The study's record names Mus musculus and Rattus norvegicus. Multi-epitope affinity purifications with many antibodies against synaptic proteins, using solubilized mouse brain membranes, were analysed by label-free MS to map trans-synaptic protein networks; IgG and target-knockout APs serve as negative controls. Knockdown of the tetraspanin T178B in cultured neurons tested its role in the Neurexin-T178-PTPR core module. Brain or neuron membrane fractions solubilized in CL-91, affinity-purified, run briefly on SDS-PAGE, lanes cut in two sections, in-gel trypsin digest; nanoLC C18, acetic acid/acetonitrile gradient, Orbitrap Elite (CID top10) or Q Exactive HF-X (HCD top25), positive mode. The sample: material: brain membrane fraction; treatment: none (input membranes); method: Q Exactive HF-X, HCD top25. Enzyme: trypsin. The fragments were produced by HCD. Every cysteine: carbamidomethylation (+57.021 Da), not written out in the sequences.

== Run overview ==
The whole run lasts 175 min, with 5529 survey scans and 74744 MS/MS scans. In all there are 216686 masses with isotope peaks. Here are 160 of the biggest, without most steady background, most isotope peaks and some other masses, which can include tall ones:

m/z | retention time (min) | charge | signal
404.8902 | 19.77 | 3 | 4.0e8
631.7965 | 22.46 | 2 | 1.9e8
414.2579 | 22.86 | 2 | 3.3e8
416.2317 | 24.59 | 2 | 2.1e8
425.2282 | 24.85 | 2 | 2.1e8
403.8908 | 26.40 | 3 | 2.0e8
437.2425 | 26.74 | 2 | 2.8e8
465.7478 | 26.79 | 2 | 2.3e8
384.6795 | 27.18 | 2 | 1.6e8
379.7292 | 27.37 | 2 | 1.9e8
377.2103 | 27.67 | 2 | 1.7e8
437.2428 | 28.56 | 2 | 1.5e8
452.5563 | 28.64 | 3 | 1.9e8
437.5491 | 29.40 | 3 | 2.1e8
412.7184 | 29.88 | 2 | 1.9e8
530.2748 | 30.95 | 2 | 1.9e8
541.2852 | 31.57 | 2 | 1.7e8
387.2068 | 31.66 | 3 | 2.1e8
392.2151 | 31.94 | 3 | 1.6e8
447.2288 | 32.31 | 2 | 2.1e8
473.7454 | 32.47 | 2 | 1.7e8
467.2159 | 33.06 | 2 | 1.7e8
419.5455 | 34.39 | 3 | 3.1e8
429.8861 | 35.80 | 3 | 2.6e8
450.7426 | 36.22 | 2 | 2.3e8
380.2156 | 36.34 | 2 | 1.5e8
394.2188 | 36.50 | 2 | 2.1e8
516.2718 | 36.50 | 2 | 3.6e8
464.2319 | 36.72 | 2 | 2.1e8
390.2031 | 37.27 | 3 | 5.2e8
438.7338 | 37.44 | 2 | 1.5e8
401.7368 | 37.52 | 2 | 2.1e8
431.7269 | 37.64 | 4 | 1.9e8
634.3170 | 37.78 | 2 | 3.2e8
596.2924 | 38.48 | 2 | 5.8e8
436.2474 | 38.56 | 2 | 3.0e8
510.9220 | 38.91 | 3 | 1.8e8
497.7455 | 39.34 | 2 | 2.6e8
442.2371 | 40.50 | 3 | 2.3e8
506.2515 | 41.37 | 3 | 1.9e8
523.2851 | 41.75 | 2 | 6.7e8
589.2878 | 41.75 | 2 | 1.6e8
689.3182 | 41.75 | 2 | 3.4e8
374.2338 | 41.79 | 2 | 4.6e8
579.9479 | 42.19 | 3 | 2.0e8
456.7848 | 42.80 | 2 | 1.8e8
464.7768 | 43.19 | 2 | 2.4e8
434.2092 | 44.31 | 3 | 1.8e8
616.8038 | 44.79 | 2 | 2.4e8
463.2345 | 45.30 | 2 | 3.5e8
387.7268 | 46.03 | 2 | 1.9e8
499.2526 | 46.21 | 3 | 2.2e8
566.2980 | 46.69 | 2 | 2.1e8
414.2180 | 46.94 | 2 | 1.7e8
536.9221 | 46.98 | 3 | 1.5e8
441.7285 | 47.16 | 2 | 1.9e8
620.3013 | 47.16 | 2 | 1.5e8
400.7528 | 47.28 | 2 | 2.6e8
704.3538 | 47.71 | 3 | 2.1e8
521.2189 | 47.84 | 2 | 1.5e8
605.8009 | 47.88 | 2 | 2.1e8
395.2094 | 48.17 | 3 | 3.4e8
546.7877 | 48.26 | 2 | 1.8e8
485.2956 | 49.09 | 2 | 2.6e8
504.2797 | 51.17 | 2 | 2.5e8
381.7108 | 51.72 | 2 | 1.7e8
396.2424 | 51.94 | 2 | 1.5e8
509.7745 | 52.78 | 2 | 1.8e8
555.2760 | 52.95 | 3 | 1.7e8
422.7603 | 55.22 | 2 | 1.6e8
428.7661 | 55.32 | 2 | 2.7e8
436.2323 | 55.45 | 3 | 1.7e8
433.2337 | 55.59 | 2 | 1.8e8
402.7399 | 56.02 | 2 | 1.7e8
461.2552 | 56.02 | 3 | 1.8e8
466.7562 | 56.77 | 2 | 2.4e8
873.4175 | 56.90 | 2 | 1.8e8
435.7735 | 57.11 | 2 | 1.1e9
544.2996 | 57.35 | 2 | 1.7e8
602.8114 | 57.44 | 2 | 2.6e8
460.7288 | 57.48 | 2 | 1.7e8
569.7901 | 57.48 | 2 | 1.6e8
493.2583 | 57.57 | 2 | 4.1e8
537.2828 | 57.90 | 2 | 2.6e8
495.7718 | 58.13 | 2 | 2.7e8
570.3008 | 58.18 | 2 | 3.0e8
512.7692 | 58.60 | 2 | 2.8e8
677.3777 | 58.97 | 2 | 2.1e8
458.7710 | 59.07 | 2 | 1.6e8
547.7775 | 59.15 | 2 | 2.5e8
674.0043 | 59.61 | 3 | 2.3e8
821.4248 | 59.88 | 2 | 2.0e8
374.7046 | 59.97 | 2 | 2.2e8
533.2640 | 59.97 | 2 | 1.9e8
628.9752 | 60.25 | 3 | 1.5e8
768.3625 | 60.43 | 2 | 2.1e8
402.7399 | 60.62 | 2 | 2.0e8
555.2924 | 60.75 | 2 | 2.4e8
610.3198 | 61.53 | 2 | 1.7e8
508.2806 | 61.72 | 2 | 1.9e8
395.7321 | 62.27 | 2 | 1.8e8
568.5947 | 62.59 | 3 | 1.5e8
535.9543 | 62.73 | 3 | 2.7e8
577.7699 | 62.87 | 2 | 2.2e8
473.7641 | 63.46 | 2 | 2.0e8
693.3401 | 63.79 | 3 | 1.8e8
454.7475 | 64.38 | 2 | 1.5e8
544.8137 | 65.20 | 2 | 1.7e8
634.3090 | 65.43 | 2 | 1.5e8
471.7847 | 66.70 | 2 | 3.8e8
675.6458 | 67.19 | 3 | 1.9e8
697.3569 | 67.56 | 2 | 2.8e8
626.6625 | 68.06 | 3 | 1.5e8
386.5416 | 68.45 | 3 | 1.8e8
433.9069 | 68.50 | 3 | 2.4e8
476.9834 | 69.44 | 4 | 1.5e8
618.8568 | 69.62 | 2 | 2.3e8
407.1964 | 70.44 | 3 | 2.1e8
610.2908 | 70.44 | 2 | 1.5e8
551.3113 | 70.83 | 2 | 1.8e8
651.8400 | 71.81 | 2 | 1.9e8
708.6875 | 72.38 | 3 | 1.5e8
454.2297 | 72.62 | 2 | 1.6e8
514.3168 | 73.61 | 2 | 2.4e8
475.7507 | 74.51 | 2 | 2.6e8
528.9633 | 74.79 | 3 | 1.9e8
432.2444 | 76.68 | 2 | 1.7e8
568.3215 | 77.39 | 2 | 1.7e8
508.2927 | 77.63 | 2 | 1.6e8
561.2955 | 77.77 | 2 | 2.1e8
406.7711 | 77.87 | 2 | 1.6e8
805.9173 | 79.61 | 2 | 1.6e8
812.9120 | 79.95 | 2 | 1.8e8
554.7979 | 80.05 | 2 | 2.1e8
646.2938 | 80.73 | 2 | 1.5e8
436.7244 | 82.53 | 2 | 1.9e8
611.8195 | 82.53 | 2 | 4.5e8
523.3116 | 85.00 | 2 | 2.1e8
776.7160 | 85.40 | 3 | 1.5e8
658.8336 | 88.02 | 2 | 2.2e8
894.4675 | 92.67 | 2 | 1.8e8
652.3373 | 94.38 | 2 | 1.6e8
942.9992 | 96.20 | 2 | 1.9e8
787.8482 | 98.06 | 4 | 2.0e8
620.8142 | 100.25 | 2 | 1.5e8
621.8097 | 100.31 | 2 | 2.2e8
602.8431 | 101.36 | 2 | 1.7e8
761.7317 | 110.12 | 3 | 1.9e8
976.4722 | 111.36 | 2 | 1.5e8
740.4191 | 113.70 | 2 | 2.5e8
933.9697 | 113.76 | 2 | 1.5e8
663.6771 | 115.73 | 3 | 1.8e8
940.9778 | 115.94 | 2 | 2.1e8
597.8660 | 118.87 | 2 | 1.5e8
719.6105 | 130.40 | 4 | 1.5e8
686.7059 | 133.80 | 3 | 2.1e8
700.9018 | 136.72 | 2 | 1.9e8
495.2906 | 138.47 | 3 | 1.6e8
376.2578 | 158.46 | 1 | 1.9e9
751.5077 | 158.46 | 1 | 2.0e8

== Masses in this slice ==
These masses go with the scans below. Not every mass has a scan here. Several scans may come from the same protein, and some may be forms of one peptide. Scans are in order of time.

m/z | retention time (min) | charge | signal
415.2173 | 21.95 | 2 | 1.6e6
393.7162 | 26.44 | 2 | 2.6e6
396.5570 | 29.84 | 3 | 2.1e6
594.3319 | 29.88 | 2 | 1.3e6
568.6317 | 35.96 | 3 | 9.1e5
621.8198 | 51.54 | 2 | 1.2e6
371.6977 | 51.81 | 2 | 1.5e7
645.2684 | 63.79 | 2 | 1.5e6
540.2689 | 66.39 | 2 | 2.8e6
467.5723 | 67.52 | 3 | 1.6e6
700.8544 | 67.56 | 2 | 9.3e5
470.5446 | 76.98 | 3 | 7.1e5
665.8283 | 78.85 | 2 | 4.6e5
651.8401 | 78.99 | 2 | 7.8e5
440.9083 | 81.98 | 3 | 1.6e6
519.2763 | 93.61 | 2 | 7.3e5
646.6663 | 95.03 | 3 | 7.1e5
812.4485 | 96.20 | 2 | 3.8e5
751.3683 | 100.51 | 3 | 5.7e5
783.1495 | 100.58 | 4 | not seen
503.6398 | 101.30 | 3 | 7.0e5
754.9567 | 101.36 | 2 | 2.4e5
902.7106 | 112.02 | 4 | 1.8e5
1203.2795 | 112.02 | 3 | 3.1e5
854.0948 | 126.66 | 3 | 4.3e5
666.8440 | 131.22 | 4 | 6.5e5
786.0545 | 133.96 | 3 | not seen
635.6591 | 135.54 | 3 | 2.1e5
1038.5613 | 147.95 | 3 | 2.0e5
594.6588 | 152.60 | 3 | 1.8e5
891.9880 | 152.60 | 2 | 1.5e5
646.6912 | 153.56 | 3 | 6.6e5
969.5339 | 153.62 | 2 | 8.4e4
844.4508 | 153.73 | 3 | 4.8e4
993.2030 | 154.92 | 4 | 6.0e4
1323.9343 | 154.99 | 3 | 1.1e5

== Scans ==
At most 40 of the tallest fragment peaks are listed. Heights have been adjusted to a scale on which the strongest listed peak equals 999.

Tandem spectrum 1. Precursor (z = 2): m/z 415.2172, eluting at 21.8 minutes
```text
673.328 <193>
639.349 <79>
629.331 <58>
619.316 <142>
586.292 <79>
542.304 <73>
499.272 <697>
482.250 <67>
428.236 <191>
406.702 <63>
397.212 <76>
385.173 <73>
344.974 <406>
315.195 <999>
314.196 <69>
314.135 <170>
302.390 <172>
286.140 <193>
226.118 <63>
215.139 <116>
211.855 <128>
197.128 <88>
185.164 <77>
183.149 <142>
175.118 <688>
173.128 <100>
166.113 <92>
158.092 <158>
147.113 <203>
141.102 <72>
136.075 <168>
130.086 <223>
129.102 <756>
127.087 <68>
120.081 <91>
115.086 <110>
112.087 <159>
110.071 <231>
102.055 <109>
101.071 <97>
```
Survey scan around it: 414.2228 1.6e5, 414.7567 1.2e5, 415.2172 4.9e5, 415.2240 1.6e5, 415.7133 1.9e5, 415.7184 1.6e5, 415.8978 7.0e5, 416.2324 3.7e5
Sequences that fit: {"EASPNRR": 0.95}
Protein: Fibronectin type-III domain-containing protein (Ankfn1, A0A8I6GDF6, Rattus norvegicus)
Fragment ions:
ion	m/z
a1	102.055
R-NH3 immonium	112.087
y1-NH3	158.092
y1	175.118
y2-NH3	314.196
b4	385.173
precursor-NH3++	406.702
y3-NH3	428.236
y4	542.304
y5	629.331

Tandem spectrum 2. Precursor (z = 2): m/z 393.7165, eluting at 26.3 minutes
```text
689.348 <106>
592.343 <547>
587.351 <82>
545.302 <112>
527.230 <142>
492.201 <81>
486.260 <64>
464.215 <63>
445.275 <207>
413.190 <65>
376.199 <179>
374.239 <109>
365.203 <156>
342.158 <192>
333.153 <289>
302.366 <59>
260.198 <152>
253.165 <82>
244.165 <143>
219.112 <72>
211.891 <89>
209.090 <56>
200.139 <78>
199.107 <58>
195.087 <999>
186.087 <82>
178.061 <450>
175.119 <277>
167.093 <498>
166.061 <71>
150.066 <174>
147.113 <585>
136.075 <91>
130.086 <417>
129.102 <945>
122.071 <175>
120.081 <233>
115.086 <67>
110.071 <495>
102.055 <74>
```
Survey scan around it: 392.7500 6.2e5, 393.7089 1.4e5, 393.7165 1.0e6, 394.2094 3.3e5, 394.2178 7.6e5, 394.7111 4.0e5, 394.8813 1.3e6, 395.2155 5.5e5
Sequences that fit: {"GHFANLK": 0.99}
Protein: Trafficking protein particle complex subunit 9 (Trappc9, Q3U0M1)
Fragment ions:
ion	m/z
H immonium	110.071
F immonium	120.081
y1-H2O	129.102
y1-NH3	130.086
y1	147.113
a2	167.093
int. AN	186.087
b2	195.087
int. FA	219.112
y2	260.198
int. FAN	333.153
b3	342.158
y6++	365.203
y3	374.239
b4	413.190
y4	445.275
b5	527.230
y5	592.343

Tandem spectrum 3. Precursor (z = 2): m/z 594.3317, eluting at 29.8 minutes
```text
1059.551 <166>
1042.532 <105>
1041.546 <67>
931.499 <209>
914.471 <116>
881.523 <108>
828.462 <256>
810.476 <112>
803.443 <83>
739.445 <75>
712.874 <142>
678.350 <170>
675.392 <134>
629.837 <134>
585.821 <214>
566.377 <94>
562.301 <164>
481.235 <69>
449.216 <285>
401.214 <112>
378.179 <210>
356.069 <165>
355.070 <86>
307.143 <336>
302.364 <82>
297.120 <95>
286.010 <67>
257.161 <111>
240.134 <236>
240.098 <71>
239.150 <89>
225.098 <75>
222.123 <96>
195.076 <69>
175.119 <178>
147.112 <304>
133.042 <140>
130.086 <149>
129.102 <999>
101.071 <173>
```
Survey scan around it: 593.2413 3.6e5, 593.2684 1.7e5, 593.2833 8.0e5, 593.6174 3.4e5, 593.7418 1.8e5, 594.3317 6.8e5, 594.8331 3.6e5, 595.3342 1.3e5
Sequences that fit: {"KQQQLLAACK": 0.99}
Protein: Arf-GAP with GTPase, ANK repeat and PH domain-containing protein 2 (Agap2, Q3UHD9)
Fragment ions:
ion	m/z
Q immonium	101.071
y1-H2O	129.102
y1-NH3	130.086
C(cam) immonium	133.042
y1	147.112
b2-H2O	239.150
b2-NH3	240.134
b2	257.161
y2	307.143
y3	378.179
y4	449.216
y5	562.301
precursor-NH3++	585.821
y6	675.392
b6	739.445
y7	803.443
b7	810.476
b8	881.523
y8-NH3	914.471
y8	931.499
b9	1041.546
y9-NH3	1042.532
y9	1059.551

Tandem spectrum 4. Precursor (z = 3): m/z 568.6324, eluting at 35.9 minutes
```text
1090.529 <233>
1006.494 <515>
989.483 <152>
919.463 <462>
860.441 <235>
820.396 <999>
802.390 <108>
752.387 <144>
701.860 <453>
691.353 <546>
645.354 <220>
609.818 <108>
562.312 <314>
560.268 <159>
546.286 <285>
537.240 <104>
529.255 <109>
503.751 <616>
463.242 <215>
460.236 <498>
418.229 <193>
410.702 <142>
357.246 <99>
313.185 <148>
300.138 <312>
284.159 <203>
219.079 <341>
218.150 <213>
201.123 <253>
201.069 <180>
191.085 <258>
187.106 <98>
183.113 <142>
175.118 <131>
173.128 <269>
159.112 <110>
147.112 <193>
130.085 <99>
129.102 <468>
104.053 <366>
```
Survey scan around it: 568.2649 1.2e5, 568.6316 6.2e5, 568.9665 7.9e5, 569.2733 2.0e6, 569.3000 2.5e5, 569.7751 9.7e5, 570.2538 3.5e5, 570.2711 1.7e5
Sequences that fit: {"LSTPSKTEGSAVQAEAK": 0.99}
Protein: Arf-GAP with GTPase, ANK repeat and PH domain-containing protein 2 (Agap2, Q3UHD9)
Fragment ions:
ion	m/z
y1-H2O	129.102
y1-NH3	130.085
y1	147.112
a2	173.128
b2-H2O	183.113
b2	201.123
y2	218.150
b3-H2O	284.159
int. PSK	313.185
y4	418.229
y5-NH3	529.255
y5	546.286
y12++	609.818
y6	645.354
y14++	701.860
y15++	752.387
y9	860.441
y10	989.483
y11	1090.529

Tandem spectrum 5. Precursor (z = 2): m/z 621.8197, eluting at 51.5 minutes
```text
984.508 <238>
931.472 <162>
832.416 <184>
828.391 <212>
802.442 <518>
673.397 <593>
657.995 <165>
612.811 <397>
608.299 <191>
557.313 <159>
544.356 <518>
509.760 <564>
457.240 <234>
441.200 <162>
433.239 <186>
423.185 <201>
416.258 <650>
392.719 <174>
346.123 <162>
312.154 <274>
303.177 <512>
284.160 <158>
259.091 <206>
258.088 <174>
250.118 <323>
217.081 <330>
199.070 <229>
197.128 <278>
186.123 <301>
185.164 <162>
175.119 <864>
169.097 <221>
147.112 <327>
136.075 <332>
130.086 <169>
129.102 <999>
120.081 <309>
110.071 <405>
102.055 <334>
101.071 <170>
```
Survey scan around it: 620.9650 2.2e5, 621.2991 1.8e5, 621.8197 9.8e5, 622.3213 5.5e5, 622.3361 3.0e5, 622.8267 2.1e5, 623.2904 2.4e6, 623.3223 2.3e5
Sequences that fit: {"[Gln->pyro-Glu]-QLSEEEKIQR": 0.99}
Protein: Trafficking protein particle complex subunit 9 (Trappc9, Q3U0M1)
Fragment ions:
ion	m/z
Q immonium	101.071
E immonium	102.055
y1	175.119
a2	197.128
int. SE-H2O	199.070
int. SE	217.081
int. EE	259.091
a3	284.160
y2	303.177
b3	312.154
int. SEE	346.123
y6-H2O++	392.719
y3	416.258
b4-H2O	423.185
b4	441.200
y7-H2O++	457.240
y8++	509.760
y4	544.356
precursor-H2O++	612.811
y5	673.397
y6	802.442
y7	931.472

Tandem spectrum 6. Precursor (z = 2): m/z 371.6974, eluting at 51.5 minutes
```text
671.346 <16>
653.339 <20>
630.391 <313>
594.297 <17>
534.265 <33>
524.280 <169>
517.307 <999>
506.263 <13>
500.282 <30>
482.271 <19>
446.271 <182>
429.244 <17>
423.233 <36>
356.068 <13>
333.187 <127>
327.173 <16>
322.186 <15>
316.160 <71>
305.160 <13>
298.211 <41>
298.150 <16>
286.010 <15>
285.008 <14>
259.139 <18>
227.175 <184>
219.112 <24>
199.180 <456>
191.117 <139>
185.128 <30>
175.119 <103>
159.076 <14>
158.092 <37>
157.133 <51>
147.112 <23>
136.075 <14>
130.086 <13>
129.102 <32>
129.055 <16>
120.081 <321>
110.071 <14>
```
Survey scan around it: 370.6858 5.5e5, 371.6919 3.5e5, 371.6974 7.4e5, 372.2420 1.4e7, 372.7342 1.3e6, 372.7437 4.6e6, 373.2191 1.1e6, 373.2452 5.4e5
Sequences that fit: unidentified

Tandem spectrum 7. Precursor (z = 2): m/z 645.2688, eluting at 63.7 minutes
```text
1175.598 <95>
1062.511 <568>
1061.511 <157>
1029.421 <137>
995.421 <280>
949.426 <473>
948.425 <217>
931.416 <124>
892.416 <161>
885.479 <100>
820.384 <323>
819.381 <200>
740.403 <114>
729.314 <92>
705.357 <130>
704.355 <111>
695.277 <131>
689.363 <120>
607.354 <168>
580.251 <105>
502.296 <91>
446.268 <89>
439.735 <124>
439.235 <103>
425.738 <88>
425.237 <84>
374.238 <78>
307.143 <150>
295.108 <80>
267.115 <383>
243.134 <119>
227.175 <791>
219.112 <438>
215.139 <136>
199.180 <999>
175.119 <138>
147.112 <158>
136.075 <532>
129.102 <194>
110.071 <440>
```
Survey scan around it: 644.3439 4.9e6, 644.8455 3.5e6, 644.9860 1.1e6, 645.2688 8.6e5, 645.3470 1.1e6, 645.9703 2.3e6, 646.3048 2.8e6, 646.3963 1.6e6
Sequences that fit: {"YMSNVDSWCK": 0.99}
Protein: Triple functional domain protein (Trio, Q0KL02)
Fragment ions:
ion	m/z
y1-H2O	129.102
Y immonium	136.075
y1	147.112
a2	267.115
b2	295.108
y2	307.143
y4	580.251
y5	695.277
y8	995.421
Likely also present: ILIEDSDQNLK, charge 2, m/z 644.34; its peaks: b2 227.175, y3 374.238, y4 502.296, y6 704.355, y7 819.381, y8 948.425, y9 1061.511

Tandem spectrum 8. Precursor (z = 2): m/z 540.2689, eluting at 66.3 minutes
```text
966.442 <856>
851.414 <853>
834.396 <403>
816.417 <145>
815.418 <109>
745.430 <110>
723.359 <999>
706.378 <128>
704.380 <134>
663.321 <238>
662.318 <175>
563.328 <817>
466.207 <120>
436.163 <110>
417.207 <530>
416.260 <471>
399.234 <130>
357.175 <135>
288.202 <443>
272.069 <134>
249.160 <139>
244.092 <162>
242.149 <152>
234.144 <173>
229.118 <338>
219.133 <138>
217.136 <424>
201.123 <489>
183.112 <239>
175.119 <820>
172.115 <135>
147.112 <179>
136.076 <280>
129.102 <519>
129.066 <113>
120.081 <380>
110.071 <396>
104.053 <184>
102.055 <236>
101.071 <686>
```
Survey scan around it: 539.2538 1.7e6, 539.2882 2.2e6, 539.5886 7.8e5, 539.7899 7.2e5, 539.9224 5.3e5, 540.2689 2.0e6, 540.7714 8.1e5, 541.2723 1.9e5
Sequences that fit: {"LDQCFQLR": 0.99}
Protein: Triple functional domain protein (Trio, Q0KL02) (or a close relative)
Fragment ions:
ion	m/z
Q immonium	101.071
F immonium	120.081
y1	175.119
a2	201.123
b2	229.118
int. QL	242.149
int. DQ	244.092
y2	288.202
b3	357.175
y3-NH3	399.234
y3	416.260
int. QCF	436.163
y4	563.328
y5	723.359
y6-NH3	834.396
y6	851.414
y7	966.442

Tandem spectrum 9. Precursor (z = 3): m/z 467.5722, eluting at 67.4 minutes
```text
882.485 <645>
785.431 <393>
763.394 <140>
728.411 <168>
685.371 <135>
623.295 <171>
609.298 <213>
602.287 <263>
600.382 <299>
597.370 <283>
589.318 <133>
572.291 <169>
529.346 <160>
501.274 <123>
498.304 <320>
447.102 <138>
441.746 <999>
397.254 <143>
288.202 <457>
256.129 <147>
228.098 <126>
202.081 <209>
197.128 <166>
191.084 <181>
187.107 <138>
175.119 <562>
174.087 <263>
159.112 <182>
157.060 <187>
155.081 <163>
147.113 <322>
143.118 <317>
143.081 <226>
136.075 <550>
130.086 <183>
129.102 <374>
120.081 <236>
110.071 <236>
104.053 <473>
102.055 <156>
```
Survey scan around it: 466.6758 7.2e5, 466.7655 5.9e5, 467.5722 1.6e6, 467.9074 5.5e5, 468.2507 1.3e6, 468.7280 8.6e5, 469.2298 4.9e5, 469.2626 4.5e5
Sequences that fit: {"NSVSMPGMVTHIK": 0.99}
Protein: Triple functional domain protein (Trio, Q0KL02)
Fragment ions:
ion	m/z
M immonium	104.053
H immonium	110.071
y1-H2O	129.102
y1-NH3	130.086
y1	147.113
int. PG	155.081
int. SV-CO	159.112
a2	174.087
int. SV	187.107
b2	202.081
y3	397.254
y8++	441.746
y4	498.304
y5	597.370
int. PGMVTH	623.295
y6	728.411
y7	785.431
y8	882.485

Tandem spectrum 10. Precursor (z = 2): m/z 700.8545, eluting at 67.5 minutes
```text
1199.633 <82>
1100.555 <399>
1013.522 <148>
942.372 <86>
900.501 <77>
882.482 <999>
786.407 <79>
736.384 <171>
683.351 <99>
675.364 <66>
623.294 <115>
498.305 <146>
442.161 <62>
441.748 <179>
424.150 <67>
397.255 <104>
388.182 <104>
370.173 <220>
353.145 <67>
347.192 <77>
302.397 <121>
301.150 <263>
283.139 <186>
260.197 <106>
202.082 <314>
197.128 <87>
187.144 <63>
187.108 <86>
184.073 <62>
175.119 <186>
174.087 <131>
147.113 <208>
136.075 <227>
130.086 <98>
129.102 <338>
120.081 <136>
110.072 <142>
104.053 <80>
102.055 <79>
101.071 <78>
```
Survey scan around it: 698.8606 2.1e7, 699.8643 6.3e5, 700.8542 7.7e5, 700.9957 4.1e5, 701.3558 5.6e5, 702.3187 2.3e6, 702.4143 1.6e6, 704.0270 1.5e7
Same neutral mass as scan 9, at another charge and at about the same time. The peaks in common include scan 9's b2, y1, y3, y4, y8 and y8++.
Sequences that fit: {"NSVSMPGMVTHIK": 0.99}
Protein: Triple functional domain protein (Trio, Q0KL02)
Fragment ions:
ion	m/z
M immonium	104.053
H immonium	110.072
y1-H2O	129.102
y1-NH3	130.086
y1	147.113
a2	174.087
b2-H2O	184.073
int. SV	187.108
b2	202.082
y2	260.197
b3-H2O	283.139
b3	301.150
b4-H2O	370.173
b4	388.182
y3	397.255
y8++	441.748
y4	498.305
int. PGMVTH	623.294
y8	882.482
y9	1013.522
y10	1100.555
y11	1199.633

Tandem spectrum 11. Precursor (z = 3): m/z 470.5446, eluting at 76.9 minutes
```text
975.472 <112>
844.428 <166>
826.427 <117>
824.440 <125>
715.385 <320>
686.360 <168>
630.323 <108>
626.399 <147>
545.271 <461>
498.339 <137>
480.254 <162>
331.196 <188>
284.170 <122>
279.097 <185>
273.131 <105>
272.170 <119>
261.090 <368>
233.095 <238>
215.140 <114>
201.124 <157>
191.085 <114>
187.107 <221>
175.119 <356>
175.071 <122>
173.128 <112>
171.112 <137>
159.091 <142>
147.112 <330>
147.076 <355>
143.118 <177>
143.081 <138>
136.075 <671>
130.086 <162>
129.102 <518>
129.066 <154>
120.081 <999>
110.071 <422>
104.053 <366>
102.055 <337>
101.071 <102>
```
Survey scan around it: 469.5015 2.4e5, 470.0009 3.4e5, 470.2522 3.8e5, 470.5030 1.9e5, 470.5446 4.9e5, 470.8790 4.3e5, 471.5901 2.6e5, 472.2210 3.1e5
Sequences that fit: {"SSMEMEGIFNHK": 0.99}
Protein: Triple functional domain protein (Trio, Q0KL02)
Fragment ions:
ion	m/z
E immonium	102.055
M immonium	104.053
H immonium	110.071
F immonium	120.081
y1-H2O	129.102
y1-NH3	130.086
int. GI-CO	143.118
a2	147.076
y1	147.112
int. GI	171.112
b2	175.071
int. ME-CO	233.095
int. ME	261.090
y2	284.170
y6	715.385
y7	844.428
y8	975.472

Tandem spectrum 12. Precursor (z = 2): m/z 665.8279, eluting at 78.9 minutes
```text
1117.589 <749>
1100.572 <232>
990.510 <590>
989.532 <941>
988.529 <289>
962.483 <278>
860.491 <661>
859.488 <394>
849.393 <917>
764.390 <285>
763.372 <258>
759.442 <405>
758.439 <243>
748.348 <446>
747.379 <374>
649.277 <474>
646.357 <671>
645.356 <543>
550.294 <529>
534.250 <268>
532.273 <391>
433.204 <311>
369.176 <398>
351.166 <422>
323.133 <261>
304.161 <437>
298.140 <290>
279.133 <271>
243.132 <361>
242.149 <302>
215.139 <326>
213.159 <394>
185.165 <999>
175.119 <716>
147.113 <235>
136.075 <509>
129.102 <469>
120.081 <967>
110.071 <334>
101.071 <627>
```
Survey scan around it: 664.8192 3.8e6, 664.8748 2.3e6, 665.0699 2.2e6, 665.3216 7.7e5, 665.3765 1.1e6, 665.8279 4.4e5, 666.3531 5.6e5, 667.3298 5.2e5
Sequences that fit: {"[Gln->pyro-Glu]-QVSALTVDTEER": 0.99}
Protein: Eukaryotic translation initiation factor 4 gamma 3 (Eif4g3, Q80XI3)
Fragment ions:
ion	m/z
Q immonium	101.071
y1	175.119
b3	298.140
y2	304.161
b4-H2O	351.166
b4	369.176
y3	433.204
y4	534.250
y5	649.277
y6	748.348
y7	849.393
y8	962.483
Likely also present: VLQETILVEER, charge 2, m/z 664.88; its peaks: b2 213.159, y4 532.273, y5 645.356, y6 758.439, y7 859.488, y8 988.529

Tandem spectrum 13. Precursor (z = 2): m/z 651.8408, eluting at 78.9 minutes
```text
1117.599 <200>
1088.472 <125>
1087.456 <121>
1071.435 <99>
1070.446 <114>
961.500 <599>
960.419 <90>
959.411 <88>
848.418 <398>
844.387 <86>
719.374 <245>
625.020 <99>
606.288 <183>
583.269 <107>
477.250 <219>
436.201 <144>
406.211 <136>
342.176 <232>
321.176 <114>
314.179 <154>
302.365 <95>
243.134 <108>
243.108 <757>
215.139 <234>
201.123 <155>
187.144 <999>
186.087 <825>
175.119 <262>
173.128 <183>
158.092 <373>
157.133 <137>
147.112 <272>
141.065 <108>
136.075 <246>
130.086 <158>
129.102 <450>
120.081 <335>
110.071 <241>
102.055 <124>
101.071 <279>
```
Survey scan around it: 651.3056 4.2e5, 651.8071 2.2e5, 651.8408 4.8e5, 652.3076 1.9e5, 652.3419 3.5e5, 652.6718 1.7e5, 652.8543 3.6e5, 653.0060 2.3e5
Sequences that fit: {"NAGVIELEACVK": 0.99}
Protein: Trafficking protein particle complex subunit 9 (Trappc9, Q3U0M1)
Fragment ions:
ion	m/z
E immonium	102.055
y1-H2O	129.102
y1-NH3	130.086
y1	147.112
a2	158.092
b2	186.087
int. IE-CO	215.139
b3	243.108
int. IE	243.134
a4	314.179
b4	342.176
y3	406.211
y4	477.250
y5	606.288
y6	719.374
y7	848.418
y8	961.500
y10	1117.599

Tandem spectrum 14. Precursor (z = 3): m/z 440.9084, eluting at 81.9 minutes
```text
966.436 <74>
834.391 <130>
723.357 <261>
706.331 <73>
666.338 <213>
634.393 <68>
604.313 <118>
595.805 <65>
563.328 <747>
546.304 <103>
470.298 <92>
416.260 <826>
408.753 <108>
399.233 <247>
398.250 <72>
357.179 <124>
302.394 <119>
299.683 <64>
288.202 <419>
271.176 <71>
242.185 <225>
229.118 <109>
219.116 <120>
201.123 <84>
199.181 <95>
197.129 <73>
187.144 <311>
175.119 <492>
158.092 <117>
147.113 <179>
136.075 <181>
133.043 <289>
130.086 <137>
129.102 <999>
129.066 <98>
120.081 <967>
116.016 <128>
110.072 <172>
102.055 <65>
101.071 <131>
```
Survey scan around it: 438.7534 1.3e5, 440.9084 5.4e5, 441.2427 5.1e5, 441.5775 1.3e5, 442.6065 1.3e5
Against scan 8, the neutral mass is about 241.18 Da heavier. Recurring here: that scan's y1, y2, y3, y4, y5 and y7. Moved by the same mass: that scan's b2 to 470.298 (b4 here).
Sequences that fit: {"LKLDQCFQLR": 0.99}
Protein: Triple functional domain protein (Trio, Q0KL02) (or a close relative)
Fragment ions:
ion	m/z
Q immonium	101.071
F immonium	120.081
C(cam) immonium	133.043
y1-NH3	158.092
y1	175.119
int. LD-CO	201.123
int. LD	229.118
b2	242.185
y2-NH3	271.176
y2	288.202
b5++	299.683
int. LDQ	357.179
y3-H2O	398.250
y3-NH3	399.233
y3	416.260
b4	470.298
y4-NH3	546.304
y4	563.328
y9-NH3++	595.805
y9++	604.313
y5-NH3	706.331
y5	723.357
y6-NH3	834.391
y7	966.436

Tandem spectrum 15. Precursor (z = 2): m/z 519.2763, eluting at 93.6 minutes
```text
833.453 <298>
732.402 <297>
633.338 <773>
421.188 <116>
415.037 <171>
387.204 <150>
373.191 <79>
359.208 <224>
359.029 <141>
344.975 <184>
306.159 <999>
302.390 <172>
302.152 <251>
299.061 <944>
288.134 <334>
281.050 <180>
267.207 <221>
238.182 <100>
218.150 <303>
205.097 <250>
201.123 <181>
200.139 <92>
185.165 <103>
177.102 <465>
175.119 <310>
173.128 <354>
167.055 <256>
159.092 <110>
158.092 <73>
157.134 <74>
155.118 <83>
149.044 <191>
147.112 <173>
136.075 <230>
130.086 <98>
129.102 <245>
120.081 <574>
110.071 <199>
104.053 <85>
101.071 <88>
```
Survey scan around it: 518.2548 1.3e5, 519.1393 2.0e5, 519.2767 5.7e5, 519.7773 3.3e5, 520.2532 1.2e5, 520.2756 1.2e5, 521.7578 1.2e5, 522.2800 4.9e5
Sequences that fit: {"GFTVIVDMR": 0.99}
Protein: Triple functional domain protein (Trio, Q0KL02)
Fragment ions:
ion	m/z
M immonium	104.053
F immonium	120.081
y1-NH3	158.092
int. TV-CO	173.128
y1	175.119
a2	177.102
int. TV	201.123
b2	205.097
b3-H2O	288.134
y2	306.159
b4-H2O	387.204
y3	421.188
y5	633.338
y7	833.453

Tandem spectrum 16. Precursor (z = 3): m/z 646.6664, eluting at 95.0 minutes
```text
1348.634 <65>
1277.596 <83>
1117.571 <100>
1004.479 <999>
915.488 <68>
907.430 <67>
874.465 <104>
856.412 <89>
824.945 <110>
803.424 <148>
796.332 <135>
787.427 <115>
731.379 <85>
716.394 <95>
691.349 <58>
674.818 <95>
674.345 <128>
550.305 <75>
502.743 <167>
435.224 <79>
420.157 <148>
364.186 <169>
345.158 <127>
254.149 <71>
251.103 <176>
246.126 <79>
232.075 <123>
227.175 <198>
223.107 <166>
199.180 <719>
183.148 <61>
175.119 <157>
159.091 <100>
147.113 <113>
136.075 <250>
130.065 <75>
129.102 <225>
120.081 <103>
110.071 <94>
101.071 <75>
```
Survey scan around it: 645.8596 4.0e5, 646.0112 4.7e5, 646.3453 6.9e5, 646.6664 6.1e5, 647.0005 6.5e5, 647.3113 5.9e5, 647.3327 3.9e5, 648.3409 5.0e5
Sequences that fit: {"LISYLACIPSEEVCKR": 0.99}
Protein: Triple functional domain protein (Trio, Q0KL02)
Fragment ions:
ion	m/z
Y immonium	136.075
y1	175.119
a2	199.180
int. SY-CO	223.107
b2	227.175
int. AC	232.075
int. SY	251.103
int. LAC	345.158
int. ISY	364.186
int. SYLA	435.224
y8++	502.743
y11++	674.818
y5	691.349
y14++	856.412
y7	907.430
y8	1004.479
y9	1117.571
y10	1277.596
y11	1348.634

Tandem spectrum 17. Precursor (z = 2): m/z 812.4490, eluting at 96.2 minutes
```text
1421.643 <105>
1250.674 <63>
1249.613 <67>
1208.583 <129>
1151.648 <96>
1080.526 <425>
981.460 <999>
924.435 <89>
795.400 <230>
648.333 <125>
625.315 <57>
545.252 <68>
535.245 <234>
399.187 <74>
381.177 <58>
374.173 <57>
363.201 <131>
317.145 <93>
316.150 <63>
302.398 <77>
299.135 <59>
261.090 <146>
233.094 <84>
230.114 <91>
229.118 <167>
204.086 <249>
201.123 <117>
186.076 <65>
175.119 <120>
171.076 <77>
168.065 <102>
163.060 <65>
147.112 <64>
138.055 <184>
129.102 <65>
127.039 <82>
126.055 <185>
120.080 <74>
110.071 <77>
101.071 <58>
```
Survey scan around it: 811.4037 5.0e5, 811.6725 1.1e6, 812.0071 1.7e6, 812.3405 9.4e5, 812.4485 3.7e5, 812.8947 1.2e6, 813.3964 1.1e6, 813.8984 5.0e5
Sequences that fit: {"EMLVDGQTHLVLIR": 0.90}
Protein: Arf-GAP with GTPase, ANK repeat and PH domain-containing protein 2 (Agap2, Q3UHD9)
Fragment ions:
ion	m/z
Q immonium	101.071
H immonium	110.071
y1	175.119
a2	233.094
b2	261.090
b3	374.173
y10	1151.648
Likely also present: LDSTQVGEFLGDSTR, charge 2, m/z 812.89; its peaks: b2 229.118, b3 316.150, y3 363.201, y5 535.245, b5 545.252, y6 648.333, y7 795.400, y8 924.435, y9 981.460, y10 1080.526, y11 1208.583

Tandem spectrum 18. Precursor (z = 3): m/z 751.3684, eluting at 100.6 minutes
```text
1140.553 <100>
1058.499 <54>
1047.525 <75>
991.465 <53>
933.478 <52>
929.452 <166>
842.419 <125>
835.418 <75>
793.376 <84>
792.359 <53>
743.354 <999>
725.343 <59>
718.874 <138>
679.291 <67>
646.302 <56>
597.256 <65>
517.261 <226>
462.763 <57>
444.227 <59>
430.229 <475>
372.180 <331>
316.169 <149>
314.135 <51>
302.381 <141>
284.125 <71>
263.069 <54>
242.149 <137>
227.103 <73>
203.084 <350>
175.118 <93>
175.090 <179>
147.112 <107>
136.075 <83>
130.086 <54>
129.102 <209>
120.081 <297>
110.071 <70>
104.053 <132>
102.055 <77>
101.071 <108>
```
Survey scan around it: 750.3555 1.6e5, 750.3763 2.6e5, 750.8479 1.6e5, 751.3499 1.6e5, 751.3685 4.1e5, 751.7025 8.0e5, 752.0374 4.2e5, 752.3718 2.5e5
Sequences that fit: {"MAIQVDKFNFESVPESPGEK": 0.99}
Protein: Trafficking protein particle complex subunit 9 (Trappc9, Q3U0M1)
Fragment ions:
ion	m/z
Q immonium	101.071
E immonium	102.055
M immonium	104.053
F immonium	120.081
y1-H2O	129.102
y1-NH3	130.086
y1	147.112
a2	175.090
b2	203.084
int. PE	227.103
int. IQ	242.149
int. PGE	284.125
int. PES	314.135
b3	316.169
y7++	372.180
y4	430.229
b4	444.227
y5	517.261
int. PESPGE	597.256
y6	646.302
y7-H2O	725.343
y7	743.354
y8	842.419
y9	929.452
b8	933.478
b9	1047.525
y10	1058.499

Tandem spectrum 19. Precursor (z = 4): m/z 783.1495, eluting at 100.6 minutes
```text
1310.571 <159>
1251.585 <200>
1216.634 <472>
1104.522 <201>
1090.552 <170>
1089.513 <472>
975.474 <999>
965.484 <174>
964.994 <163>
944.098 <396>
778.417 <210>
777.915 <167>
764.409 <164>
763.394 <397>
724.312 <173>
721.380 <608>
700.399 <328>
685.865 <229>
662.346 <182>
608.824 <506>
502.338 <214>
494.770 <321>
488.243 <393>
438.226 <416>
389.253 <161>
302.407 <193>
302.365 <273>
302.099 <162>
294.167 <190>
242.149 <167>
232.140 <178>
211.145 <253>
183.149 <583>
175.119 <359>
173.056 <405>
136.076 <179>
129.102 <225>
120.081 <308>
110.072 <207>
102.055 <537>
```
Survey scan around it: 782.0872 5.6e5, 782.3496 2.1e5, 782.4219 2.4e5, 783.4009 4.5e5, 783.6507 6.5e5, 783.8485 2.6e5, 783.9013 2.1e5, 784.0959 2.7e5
Sequences that fit: {"HRPGAQEVLIDPGALTTNGINPDTSTEIGR": 0.90}
Protein: Trafficking protein particle complex subunit 9 (Trappc9, Q3U0M1)
Fragment ions:
ion	m/z
E immonium	102.055
H immonium	110.072
y1	175.119
y2	232.140
int. GAL	242.149
b2	294.167
b8++	438.226
y9++	488.243
b9++	494.770
b11++	608.824
y6	662.346
b13++	685.865
b14++	721.380
y7	763.394
y7 isotope	764.409
b15++	777.915
b15++ isotope	778.417
y9	975.474
y10	1089.513
b11	1216.634

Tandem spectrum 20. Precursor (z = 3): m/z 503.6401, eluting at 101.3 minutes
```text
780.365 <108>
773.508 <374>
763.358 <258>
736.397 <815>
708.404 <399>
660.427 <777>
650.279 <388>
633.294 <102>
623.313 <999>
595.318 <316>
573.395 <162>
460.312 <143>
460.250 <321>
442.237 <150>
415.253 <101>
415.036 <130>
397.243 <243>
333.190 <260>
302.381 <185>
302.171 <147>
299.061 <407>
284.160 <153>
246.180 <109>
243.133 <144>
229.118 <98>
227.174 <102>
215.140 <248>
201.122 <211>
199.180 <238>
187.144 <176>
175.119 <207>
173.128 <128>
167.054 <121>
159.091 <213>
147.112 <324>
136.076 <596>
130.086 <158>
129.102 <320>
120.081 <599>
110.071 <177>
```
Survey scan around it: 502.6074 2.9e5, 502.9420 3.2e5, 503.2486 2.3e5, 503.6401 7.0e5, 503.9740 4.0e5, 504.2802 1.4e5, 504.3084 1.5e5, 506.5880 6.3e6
Sequences that fit: {"RTTTYLISLTLVK": 0.99}
Protein: Arf-GAP with GTPase, ANK repeat and PH domain-containing protein 2 (Agap2, Q3UHD9)
Fragment ions:
ion	m/z
y1-H2O	129.102
y1-NH3	130.086
Y immonium	136.076
y1	147.112
int. IS-CO	173.128
int. LT-CO	187.144
int. LI-CO	199.180
int. IS	201.122
int. LT	215.140
int. LI	227.174
y2	246.180
int. SLT-H2O	284.160
int. SLT	302.171
int. ISLT	415.253
b4-H2O	442.237
b4	460.250
y4	460.312
y5	573.395
a5	595.318
b5	623.313
y6	660.427
a6	708.404
b6	736.397
y7	773.508

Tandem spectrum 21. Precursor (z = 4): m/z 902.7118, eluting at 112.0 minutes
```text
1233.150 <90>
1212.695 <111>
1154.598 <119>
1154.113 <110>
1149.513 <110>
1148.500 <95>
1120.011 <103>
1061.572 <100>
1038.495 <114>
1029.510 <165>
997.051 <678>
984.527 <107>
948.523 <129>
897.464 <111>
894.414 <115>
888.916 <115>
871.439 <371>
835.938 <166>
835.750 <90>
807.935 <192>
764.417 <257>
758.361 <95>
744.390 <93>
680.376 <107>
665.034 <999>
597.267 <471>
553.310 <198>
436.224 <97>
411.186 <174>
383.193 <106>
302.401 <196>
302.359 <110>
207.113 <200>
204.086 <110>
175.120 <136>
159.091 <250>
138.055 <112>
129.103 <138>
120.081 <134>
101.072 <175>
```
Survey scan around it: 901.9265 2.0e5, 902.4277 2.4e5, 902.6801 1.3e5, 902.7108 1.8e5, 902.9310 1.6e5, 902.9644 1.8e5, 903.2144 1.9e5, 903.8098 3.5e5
Sequences that fit: {"[Gln->pyro-Glu]-QDALWISTSSAGTGGAEPPALSPAPASPARPVSPAPGR": 0.90}
Protein: Arf-GAP with GTPase, ANK repeat and PH domain-containing protein 2 (Agap2, Q3UHD9)
Fragment ions:
ion	m/z
Q immonium	101.072
W immonium	159.091
y1	175.120
a4	383.193
b4	411.186
b5	597.267
y21+++	665.034
y14++	680.376
y16++	764.417
y17++	807.935
y20++	948.523
y21++	997.051
y22++	1061.572
y25++	1154.113
y25++ isotope	1154.598
y27++	1233.150

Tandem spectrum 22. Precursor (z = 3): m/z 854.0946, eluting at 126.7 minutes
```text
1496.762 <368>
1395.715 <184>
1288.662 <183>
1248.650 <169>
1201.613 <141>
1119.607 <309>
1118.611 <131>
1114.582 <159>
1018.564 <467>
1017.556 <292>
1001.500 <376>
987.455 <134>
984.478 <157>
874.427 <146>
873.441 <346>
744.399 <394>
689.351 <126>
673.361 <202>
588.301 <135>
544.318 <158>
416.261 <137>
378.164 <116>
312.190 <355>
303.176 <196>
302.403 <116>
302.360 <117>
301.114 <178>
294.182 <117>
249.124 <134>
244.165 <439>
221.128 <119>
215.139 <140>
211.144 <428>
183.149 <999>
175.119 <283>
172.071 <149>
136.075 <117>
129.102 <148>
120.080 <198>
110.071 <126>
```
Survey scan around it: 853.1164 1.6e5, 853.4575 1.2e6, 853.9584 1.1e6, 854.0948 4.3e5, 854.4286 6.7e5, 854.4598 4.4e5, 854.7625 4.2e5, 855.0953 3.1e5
Sequences that fit: {"NGESMLNAGLITASSLQEAEQLQR": 0.99}
Protein: Triple functional domain protein (Trio, Q0KL02)
Fragment ions:
ion	m/z
b2	172.071
y1	175.119
b3	301.114
y2	303.176
y3	416.261
y4	544.318
y5	673.361
y6	744.399
y7	873.441
y8-NH3	984.478
b10	987.455
y8	1001.500
y9	1114.582

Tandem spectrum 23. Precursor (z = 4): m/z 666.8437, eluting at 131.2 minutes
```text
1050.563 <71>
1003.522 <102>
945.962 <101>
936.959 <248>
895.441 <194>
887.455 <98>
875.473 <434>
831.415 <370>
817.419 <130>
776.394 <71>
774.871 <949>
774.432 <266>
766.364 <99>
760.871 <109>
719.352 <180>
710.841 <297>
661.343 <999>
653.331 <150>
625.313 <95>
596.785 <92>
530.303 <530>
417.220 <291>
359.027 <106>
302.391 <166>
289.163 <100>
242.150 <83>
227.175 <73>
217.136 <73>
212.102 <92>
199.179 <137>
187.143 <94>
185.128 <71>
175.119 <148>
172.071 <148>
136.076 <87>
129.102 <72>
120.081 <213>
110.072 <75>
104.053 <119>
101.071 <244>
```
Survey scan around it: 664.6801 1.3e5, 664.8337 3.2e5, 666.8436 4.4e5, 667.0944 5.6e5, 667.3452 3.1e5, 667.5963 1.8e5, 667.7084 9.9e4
Sequences that fit: {"GNLEEENRHLLDQIQTLMLQNR": 0.99}
Protein: Girdin (Ccdc88a, Q5SNZ0)
Fragment ions:
ion	m/z
Q immonium	101.071
M immonium	104.053
H immonium	110.072
b2	172.071
y1	175.119
int. LL-CO	199.179
int. LL	227.175
int. QI	242.150
y2	289.163
y3	417.220
y4	530.303
b10++	596.785
b11++	653.331
y5	661.343
b12++	710.841
b13-NH3++	766.364
y6	774.432
b13++	774.871
b14++	831.415
y7	875.473
b15++	895.441
b16-H2O++	936.959
b16++	945.962
y8	1003.522

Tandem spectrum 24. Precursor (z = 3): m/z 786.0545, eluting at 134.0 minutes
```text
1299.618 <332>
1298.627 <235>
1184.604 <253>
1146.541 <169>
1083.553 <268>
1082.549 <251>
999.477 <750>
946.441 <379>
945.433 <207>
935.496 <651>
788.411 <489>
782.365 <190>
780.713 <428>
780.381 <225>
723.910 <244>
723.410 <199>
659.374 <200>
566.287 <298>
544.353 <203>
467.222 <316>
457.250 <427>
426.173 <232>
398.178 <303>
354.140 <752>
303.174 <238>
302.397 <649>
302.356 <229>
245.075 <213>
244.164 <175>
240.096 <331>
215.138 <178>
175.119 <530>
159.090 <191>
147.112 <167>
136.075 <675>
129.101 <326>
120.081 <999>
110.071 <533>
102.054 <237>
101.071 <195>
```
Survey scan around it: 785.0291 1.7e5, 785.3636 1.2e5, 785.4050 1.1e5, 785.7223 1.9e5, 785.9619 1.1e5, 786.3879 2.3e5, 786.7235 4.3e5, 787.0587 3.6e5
Sequences that fit: {"SEHIVSEYIDTFFEDLKQR": 0.99}
Protein: Triple functional domain protein (Trio, Q0KL02)
Fragment ions:
ion	m/z
Q immonium	101.071
E immonium	102.054
H immonium	110.071
F immonium	120.081
Y immonium	136.075
y1	175.119
int. ED	245.075
y2	303.174
b3	354.140
b4	467.222
y4	544.353
b5	566.287
y5	659.374
precursor-NH3+++	780.381
precursor-NH3+++ isotope	780.713
b7	782.365
y6	788.411
y7	935.496
b8	945.433
y8	1082.549
y8 isotope	1083.553
y10	1298.627
y10 isotope	1299.618

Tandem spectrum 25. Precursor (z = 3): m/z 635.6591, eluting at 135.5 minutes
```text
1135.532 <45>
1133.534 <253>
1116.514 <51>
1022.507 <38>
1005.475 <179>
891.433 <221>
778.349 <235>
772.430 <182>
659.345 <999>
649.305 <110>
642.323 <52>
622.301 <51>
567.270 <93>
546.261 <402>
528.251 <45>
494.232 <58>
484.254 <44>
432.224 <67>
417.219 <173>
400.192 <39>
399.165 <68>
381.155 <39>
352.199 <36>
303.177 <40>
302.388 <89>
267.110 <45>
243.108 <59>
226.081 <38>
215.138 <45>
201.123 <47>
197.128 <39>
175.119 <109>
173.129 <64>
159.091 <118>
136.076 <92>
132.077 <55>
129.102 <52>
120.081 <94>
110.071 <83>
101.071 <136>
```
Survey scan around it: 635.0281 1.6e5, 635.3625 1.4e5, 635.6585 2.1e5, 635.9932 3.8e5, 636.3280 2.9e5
Sequences that fit: {"[Gln->pyro-Glu]-QTWIHEINQILENQR": 0.99}
Protein: Triple functional domain protein (Trio, Q0KL02)
Fragment ions:
ion	m/z
Q immonium	101.071
H immonium	110.071
W immonium	159.091
y1	175.119
int. NQ	243.108
int. HE	267.110
y2	303.177
b3-H2O	381.155
b3	399.165
y3-NH3	400.192
y3	417.219
int. HEIN	494.232
y4-H2O	528.251
y4	546.261
b9++	567.270
y5-NH3	642.323
b5	649.305
y5	659.345
y6	772.430
b6	778.349
b7	891.433
b8	1005.475
b9-NH3	1116.514
b9	1133.534

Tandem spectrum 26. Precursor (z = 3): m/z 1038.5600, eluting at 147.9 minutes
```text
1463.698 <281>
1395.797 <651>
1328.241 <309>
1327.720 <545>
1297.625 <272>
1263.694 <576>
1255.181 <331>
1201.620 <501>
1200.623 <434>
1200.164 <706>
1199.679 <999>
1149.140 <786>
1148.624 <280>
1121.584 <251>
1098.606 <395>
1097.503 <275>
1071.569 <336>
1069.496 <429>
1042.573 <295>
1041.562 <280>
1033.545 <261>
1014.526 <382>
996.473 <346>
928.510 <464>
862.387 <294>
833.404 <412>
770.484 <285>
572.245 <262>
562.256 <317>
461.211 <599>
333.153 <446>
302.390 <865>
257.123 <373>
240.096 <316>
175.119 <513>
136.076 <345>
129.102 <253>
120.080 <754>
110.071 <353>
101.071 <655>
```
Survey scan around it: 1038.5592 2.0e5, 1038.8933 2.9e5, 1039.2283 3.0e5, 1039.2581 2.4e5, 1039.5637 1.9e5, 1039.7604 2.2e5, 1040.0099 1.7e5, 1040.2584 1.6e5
Sequences that fit: {"FGQQQQTTLQVTVNVIKEGEDLIQQLR": 0.90}
Protein: Triple functional domain protein (Trio, Q0KL02)
Fragment ions:
ion	m/z
Q immonium	101.071
F immonium	120.080
y1	175.119
b3	333.153
b4	461.211
b5-NH3	572.245
y6	770.484
y8	1014.526
y18++	1041.562
y9	1071.569
y20++	1148.624
y10	1200.623
y10 isotope	1201.620

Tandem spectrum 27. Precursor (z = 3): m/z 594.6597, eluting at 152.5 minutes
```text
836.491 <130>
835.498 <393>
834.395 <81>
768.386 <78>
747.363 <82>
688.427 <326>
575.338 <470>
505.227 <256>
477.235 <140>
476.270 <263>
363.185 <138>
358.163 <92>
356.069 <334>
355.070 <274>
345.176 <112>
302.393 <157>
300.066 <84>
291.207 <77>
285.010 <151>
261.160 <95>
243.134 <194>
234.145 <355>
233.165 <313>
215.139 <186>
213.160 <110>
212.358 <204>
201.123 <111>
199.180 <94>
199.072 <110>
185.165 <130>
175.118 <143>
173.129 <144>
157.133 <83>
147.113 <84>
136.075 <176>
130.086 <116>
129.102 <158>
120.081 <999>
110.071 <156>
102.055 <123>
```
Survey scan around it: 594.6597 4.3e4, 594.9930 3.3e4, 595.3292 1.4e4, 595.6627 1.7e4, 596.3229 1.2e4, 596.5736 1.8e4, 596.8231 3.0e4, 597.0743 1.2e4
Sequences that fit: {"IEDFIESLFIVLESK": 0.99}
Protein: Trafficking protein particle complex subunit 9 (Trappc9, Q3U0M1)
Fragment ions:
ion	m/z
E immonium	102.055
F immonium	120.081
y1-H2O	129.102
y1-NH3	130.086
y1	147.113
int. SL-CO	173.129
int. IV-CO	185.165
int. SL	201.123
int. IV	213.160
a2	215.139
int. FI-CO	233.165
y2	234.145
b2	243.134
int. FI	261.160
y3-H2O	345.176
b3	358.163
y3	363.185
y4	476.270
a4	477.235
b4	505.227
y5	575.338
y6	688.427
b6	747.363
b7	834.395
y7	835.498
y7 isotope	836.491

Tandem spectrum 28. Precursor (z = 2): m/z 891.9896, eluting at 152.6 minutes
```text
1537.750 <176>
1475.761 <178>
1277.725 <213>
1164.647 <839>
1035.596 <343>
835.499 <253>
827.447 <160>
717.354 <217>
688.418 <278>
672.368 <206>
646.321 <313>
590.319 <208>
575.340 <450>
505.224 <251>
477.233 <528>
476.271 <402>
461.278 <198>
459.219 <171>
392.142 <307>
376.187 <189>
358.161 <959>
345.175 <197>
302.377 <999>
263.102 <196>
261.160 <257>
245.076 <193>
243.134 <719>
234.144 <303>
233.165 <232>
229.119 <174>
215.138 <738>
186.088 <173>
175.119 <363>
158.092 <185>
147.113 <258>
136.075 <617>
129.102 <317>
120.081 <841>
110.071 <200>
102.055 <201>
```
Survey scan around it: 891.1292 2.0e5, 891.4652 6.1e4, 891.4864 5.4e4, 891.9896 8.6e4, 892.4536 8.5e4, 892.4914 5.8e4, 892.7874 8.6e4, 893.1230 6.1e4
Sequences that fit: {"IEDFIESLFIVLESK picked at isotope +1": 0.90}
Protein: Trafficking protein particle complex subunit 9 (Trappc9, Q3U0M1)
Fragment ions:
ion	m/z
E immonium	102.055
F immonium	120.081
y1-H2O	129.102
y1	147.113
a2	215.138
int. FI-CO	233.165
y2	234.144
b2	243.134
int. ED	245.076
int. FI	261.160
int. DF	263.102
y3-H2O	345.175
b3	358.161
int. DFI	376.187
int. EDF	392.142
int. SLFI	461.278
y4	476.271
a4	477.233
b4	505.224
y5	575.340
y6	688.418
y7	835.499
y9	1035.596
y10	1164.647
y11	1277.725

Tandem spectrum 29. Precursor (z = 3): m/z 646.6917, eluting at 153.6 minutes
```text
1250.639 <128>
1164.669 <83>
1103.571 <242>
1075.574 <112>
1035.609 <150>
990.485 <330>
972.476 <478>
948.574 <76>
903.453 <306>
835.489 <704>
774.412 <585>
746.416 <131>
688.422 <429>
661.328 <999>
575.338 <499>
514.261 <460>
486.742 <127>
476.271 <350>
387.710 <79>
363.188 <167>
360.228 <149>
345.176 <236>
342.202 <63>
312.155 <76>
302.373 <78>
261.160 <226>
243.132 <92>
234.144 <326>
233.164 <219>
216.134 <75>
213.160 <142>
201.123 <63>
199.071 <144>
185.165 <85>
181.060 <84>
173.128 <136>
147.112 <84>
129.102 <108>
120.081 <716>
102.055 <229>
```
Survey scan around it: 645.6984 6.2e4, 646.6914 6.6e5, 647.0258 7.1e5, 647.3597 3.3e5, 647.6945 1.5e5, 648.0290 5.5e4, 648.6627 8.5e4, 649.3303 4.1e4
Compared with scan 27, this peptide measures about 156.10 Da heavier. Recurring here: scan 27's y1, y2, y3, y4, y5, y6 and y7. Shifted by that mass: scan 27's b3 to 514.261 (b4 here), b4 to 661.328 (b5 here), b6 to 903.453 (b7 here), b7 to 990.485 (b8 here).
Sequences that fit: {"RIEDFIESLFIVLESK": 0.99}
Protein: Trafficking protein particle complex subunit 9 (Trappc9, Q3U0M1)
Fragment ions:
ion	m/z
E immonium	102.055
F immonium	120.081
y1-H2O	129.102
y1	147.112
int. SL-CO	173.128
int. IV-CO	185.165
int. SL	201.123
int. IV	213.160
y2-H2O	216.134
int. FI-CO	233.164
y2	234.144
int. IE	243.132
int. FI	261.160
int. VLE	342.202
y3-H2O	345.176
int. FIV	360.228
y3	363.188
b6++	387.710
y4	476.271
b8-H2O++	486.742
b4	514.261
y5	575.338
b5	661.328
y6	688.422
a6	746.416
b6	774.412
y7	835.489
b7	903.453
y8	948.574
b8-H2O	972.476
b8	990.485
y9	1035.609
a9	1075.574
b9	1103.571
b10	1250.639

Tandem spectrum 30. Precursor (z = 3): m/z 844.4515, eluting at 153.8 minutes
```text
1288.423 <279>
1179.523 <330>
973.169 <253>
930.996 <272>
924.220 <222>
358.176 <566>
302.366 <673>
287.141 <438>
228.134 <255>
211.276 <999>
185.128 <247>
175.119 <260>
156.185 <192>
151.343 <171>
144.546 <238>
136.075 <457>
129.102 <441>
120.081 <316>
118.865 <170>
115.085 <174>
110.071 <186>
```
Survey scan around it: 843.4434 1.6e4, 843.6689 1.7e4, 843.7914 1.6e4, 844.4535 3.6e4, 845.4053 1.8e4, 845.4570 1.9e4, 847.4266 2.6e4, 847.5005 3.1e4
Sequences that fit: no confident match

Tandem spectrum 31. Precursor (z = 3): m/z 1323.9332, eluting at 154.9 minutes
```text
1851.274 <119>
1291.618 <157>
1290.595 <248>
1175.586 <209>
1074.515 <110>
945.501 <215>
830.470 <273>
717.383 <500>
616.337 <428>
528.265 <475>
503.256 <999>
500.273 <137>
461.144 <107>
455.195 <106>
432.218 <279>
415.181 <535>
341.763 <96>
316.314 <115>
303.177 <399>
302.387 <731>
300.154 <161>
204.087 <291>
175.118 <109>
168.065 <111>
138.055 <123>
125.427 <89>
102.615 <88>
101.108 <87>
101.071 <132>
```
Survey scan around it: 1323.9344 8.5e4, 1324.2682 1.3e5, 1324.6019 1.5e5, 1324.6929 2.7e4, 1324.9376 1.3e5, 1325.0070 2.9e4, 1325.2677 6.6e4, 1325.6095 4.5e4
Sequences that fit: {"DAIDIISDLESWNDELSQQMNDFDTEDLTIAEQR": 0.90}
Protein: Triple functional domain protein (Trio, Q0KL02)
Fragment ions:
ion	m/z
Q immonium	101.071
y1	175.118
b3	300.154
y2	303.177
b4	415.181
y3	432.218
int. DTED	461.144
a5	500.273
y4	503.256
b5	528.265
y5	616.337
y6	717.383
y7	830.470
y8	945.501
y10	1175.586
y11	1290.595
y11 isotope	1291.618

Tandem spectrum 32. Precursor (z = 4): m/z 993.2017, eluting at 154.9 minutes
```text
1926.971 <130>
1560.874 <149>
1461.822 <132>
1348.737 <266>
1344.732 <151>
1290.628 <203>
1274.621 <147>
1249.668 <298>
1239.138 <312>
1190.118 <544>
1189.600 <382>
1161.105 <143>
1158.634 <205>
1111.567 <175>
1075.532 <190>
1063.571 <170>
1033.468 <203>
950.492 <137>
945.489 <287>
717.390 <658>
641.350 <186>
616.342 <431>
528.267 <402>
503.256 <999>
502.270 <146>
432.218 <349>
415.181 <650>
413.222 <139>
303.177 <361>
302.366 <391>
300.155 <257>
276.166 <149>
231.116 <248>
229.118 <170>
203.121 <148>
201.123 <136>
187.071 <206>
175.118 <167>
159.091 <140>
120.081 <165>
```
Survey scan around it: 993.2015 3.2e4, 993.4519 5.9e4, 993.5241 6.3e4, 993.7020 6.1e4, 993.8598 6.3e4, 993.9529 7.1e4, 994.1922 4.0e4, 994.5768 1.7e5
The same neutral mass as scan 31, in a different charge state and at about the same time. Shared peaks include that scan's b5, y1, y2, y3, y4, y5, y6 and y8.
Sequences that fit: {"DAIDIISDLESWNDELSQQMNDFDTEDLTIAEQR": 0.90}
Protein: Triple functional domain protein (Trio, Q0KL02)
Fragment ions:
ion	m/z
F immonium	120.081
W immonium	159.091
y1	175.118
b2	187.071
int. IS	201.123
int. ID	229.118
b3	300.155
y2	303.177
b4	415.181
y3	432.218
y4	503.256
b5	528.267
y5	616.342
b6	641.350
y6	717.390
y8	945.489

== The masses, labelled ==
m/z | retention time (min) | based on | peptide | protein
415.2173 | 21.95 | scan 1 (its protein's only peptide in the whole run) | EASPNRR | Ankfn1 (rests on one peptide)
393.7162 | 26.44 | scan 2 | GHFANLK | Trappc9
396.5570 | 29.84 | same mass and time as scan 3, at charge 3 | KQQQLLAACK | Agap2
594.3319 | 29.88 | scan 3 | KQQQLLAACK | Agap2
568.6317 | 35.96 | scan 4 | LSTPSKTEGSAVQAEAK | Agap2
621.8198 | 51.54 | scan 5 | [Gln->pyro-Glu]-QLSEEEKIQR | Trappc9
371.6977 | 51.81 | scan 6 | no label | -
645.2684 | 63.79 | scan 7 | YMSNVDSWCK | Trio
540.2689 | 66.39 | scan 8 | LDQCFQLR | Trio (or a close relative)
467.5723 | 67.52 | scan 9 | NSVSMPGMVTHIK | Trio
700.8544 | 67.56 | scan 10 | NSVSMPGMVTHIK | Trio
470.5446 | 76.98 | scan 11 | SSMEMEGIFNHK | Trio
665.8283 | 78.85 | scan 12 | [Gln->pyro-Glu]-QVSALTVDTEER | Eif4g3
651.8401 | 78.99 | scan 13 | NAGVIELEACVK | Trappc9
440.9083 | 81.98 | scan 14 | LKLDQCFQLR | Trio (or a close relative)
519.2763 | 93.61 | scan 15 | GFTVIVDMR | Trio
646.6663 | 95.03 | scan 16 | LISYLACIPSEEVCKR | Trio
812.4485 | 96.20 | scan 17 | EMLVDGQTHLVLIR | Agap2
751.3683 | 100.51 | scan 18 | MAIQVDKFNFESVPESPGEK | Trappc9
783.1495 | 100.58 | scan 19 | HRPGAQEVLIDPGALTTNGINPDTSTEIGR | Trappc9
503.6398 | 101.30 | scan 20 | RTTTYLISLTLVK | Agap2
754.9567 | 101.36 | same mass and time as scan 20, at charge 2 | RTTTYLISLTLVK | Agap2
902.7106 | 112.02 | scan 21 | [Gln->pyro-Glu]-QDALWISTSSAGTGGAEPPALSPAPASPARPVSPAPGR | Agap2
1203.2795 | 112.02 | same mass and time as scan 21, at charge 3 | [Gln->pyro-Glu]-QDALWISTSSAGTGGAEPPALSPAPASPARPVSPAPGR | Agap2
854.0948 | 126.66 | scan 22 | NGESMLNAGLITASSLQEAEQLQR | Trio
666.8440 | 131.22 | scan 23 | GNLEEENRHLLDQIQTLMLQNR | Ccdc88a
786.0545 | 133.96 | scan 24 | SEHIVSEYIDTFFEDLKQR | Trio
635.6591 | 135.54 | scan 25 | [Gln->pyro-Glu]-QTWIHEINQILENQR | Trio
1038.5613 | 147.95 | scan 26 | FGQQQQTTLQVTVNVIKEGEDLIQQLR | Trio
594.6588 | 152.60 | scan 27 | IEDFIESLFIVLESK | Trappc9
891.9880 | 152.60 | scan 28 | IEDFIESLFIVLESK picked at isotope +1 | Trappc9
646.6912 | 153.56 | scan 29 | RIEDFIESLFIVLESK | Trappc9
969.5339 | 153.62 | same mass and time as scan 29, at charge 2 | RIEDFIESLFIVLESK | Trappc9
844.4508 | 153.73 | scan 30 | no label | -
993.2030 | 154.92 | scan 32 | DAIDIISDLESWNDELSQQMNDFDTEDLTIAEQR | Trio
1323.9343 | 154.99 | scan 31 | DAIDIISDLESWNDELSQQMNDFDTEDLTIAEQR | Trio

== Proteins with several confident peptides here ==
- Scans 2, 5, 13, 18, 19, 27, 28 and 29: 7 peptides of Trafficking protein particle complex subunit 9 (Trappc9, Q3U0M1). These scans cover residues 147-162, 284-313, 339-350, 378-387 and 938-964 of its 1148 residues.
- Scans 3, 4, 17, 20 and 21: 5 peptides of Arf-GAP with GTPase, ANK repeat and PH domain-containing protein 2 (Agap2, Q3UHD9). These scans cover residues 11-23, 73-110, 439-452, 565-574 and 832-848 of its 1186 residues.
- Scans 7, 8, 9, 10, 11, 14, 15, 16, 22, 24, 25, 26, 31 and 32: 12 peptides of Triple functional domain protein (Trio, Q0KL02). These scans cover residues 107-131, 334-343, 457-466, 713-739, 794-827, 925-948, 1091-1103, 1723-1734, 2068-2086 and 2260-2274 of its 3102 residues. 2 of the peptides could also come from a close relative.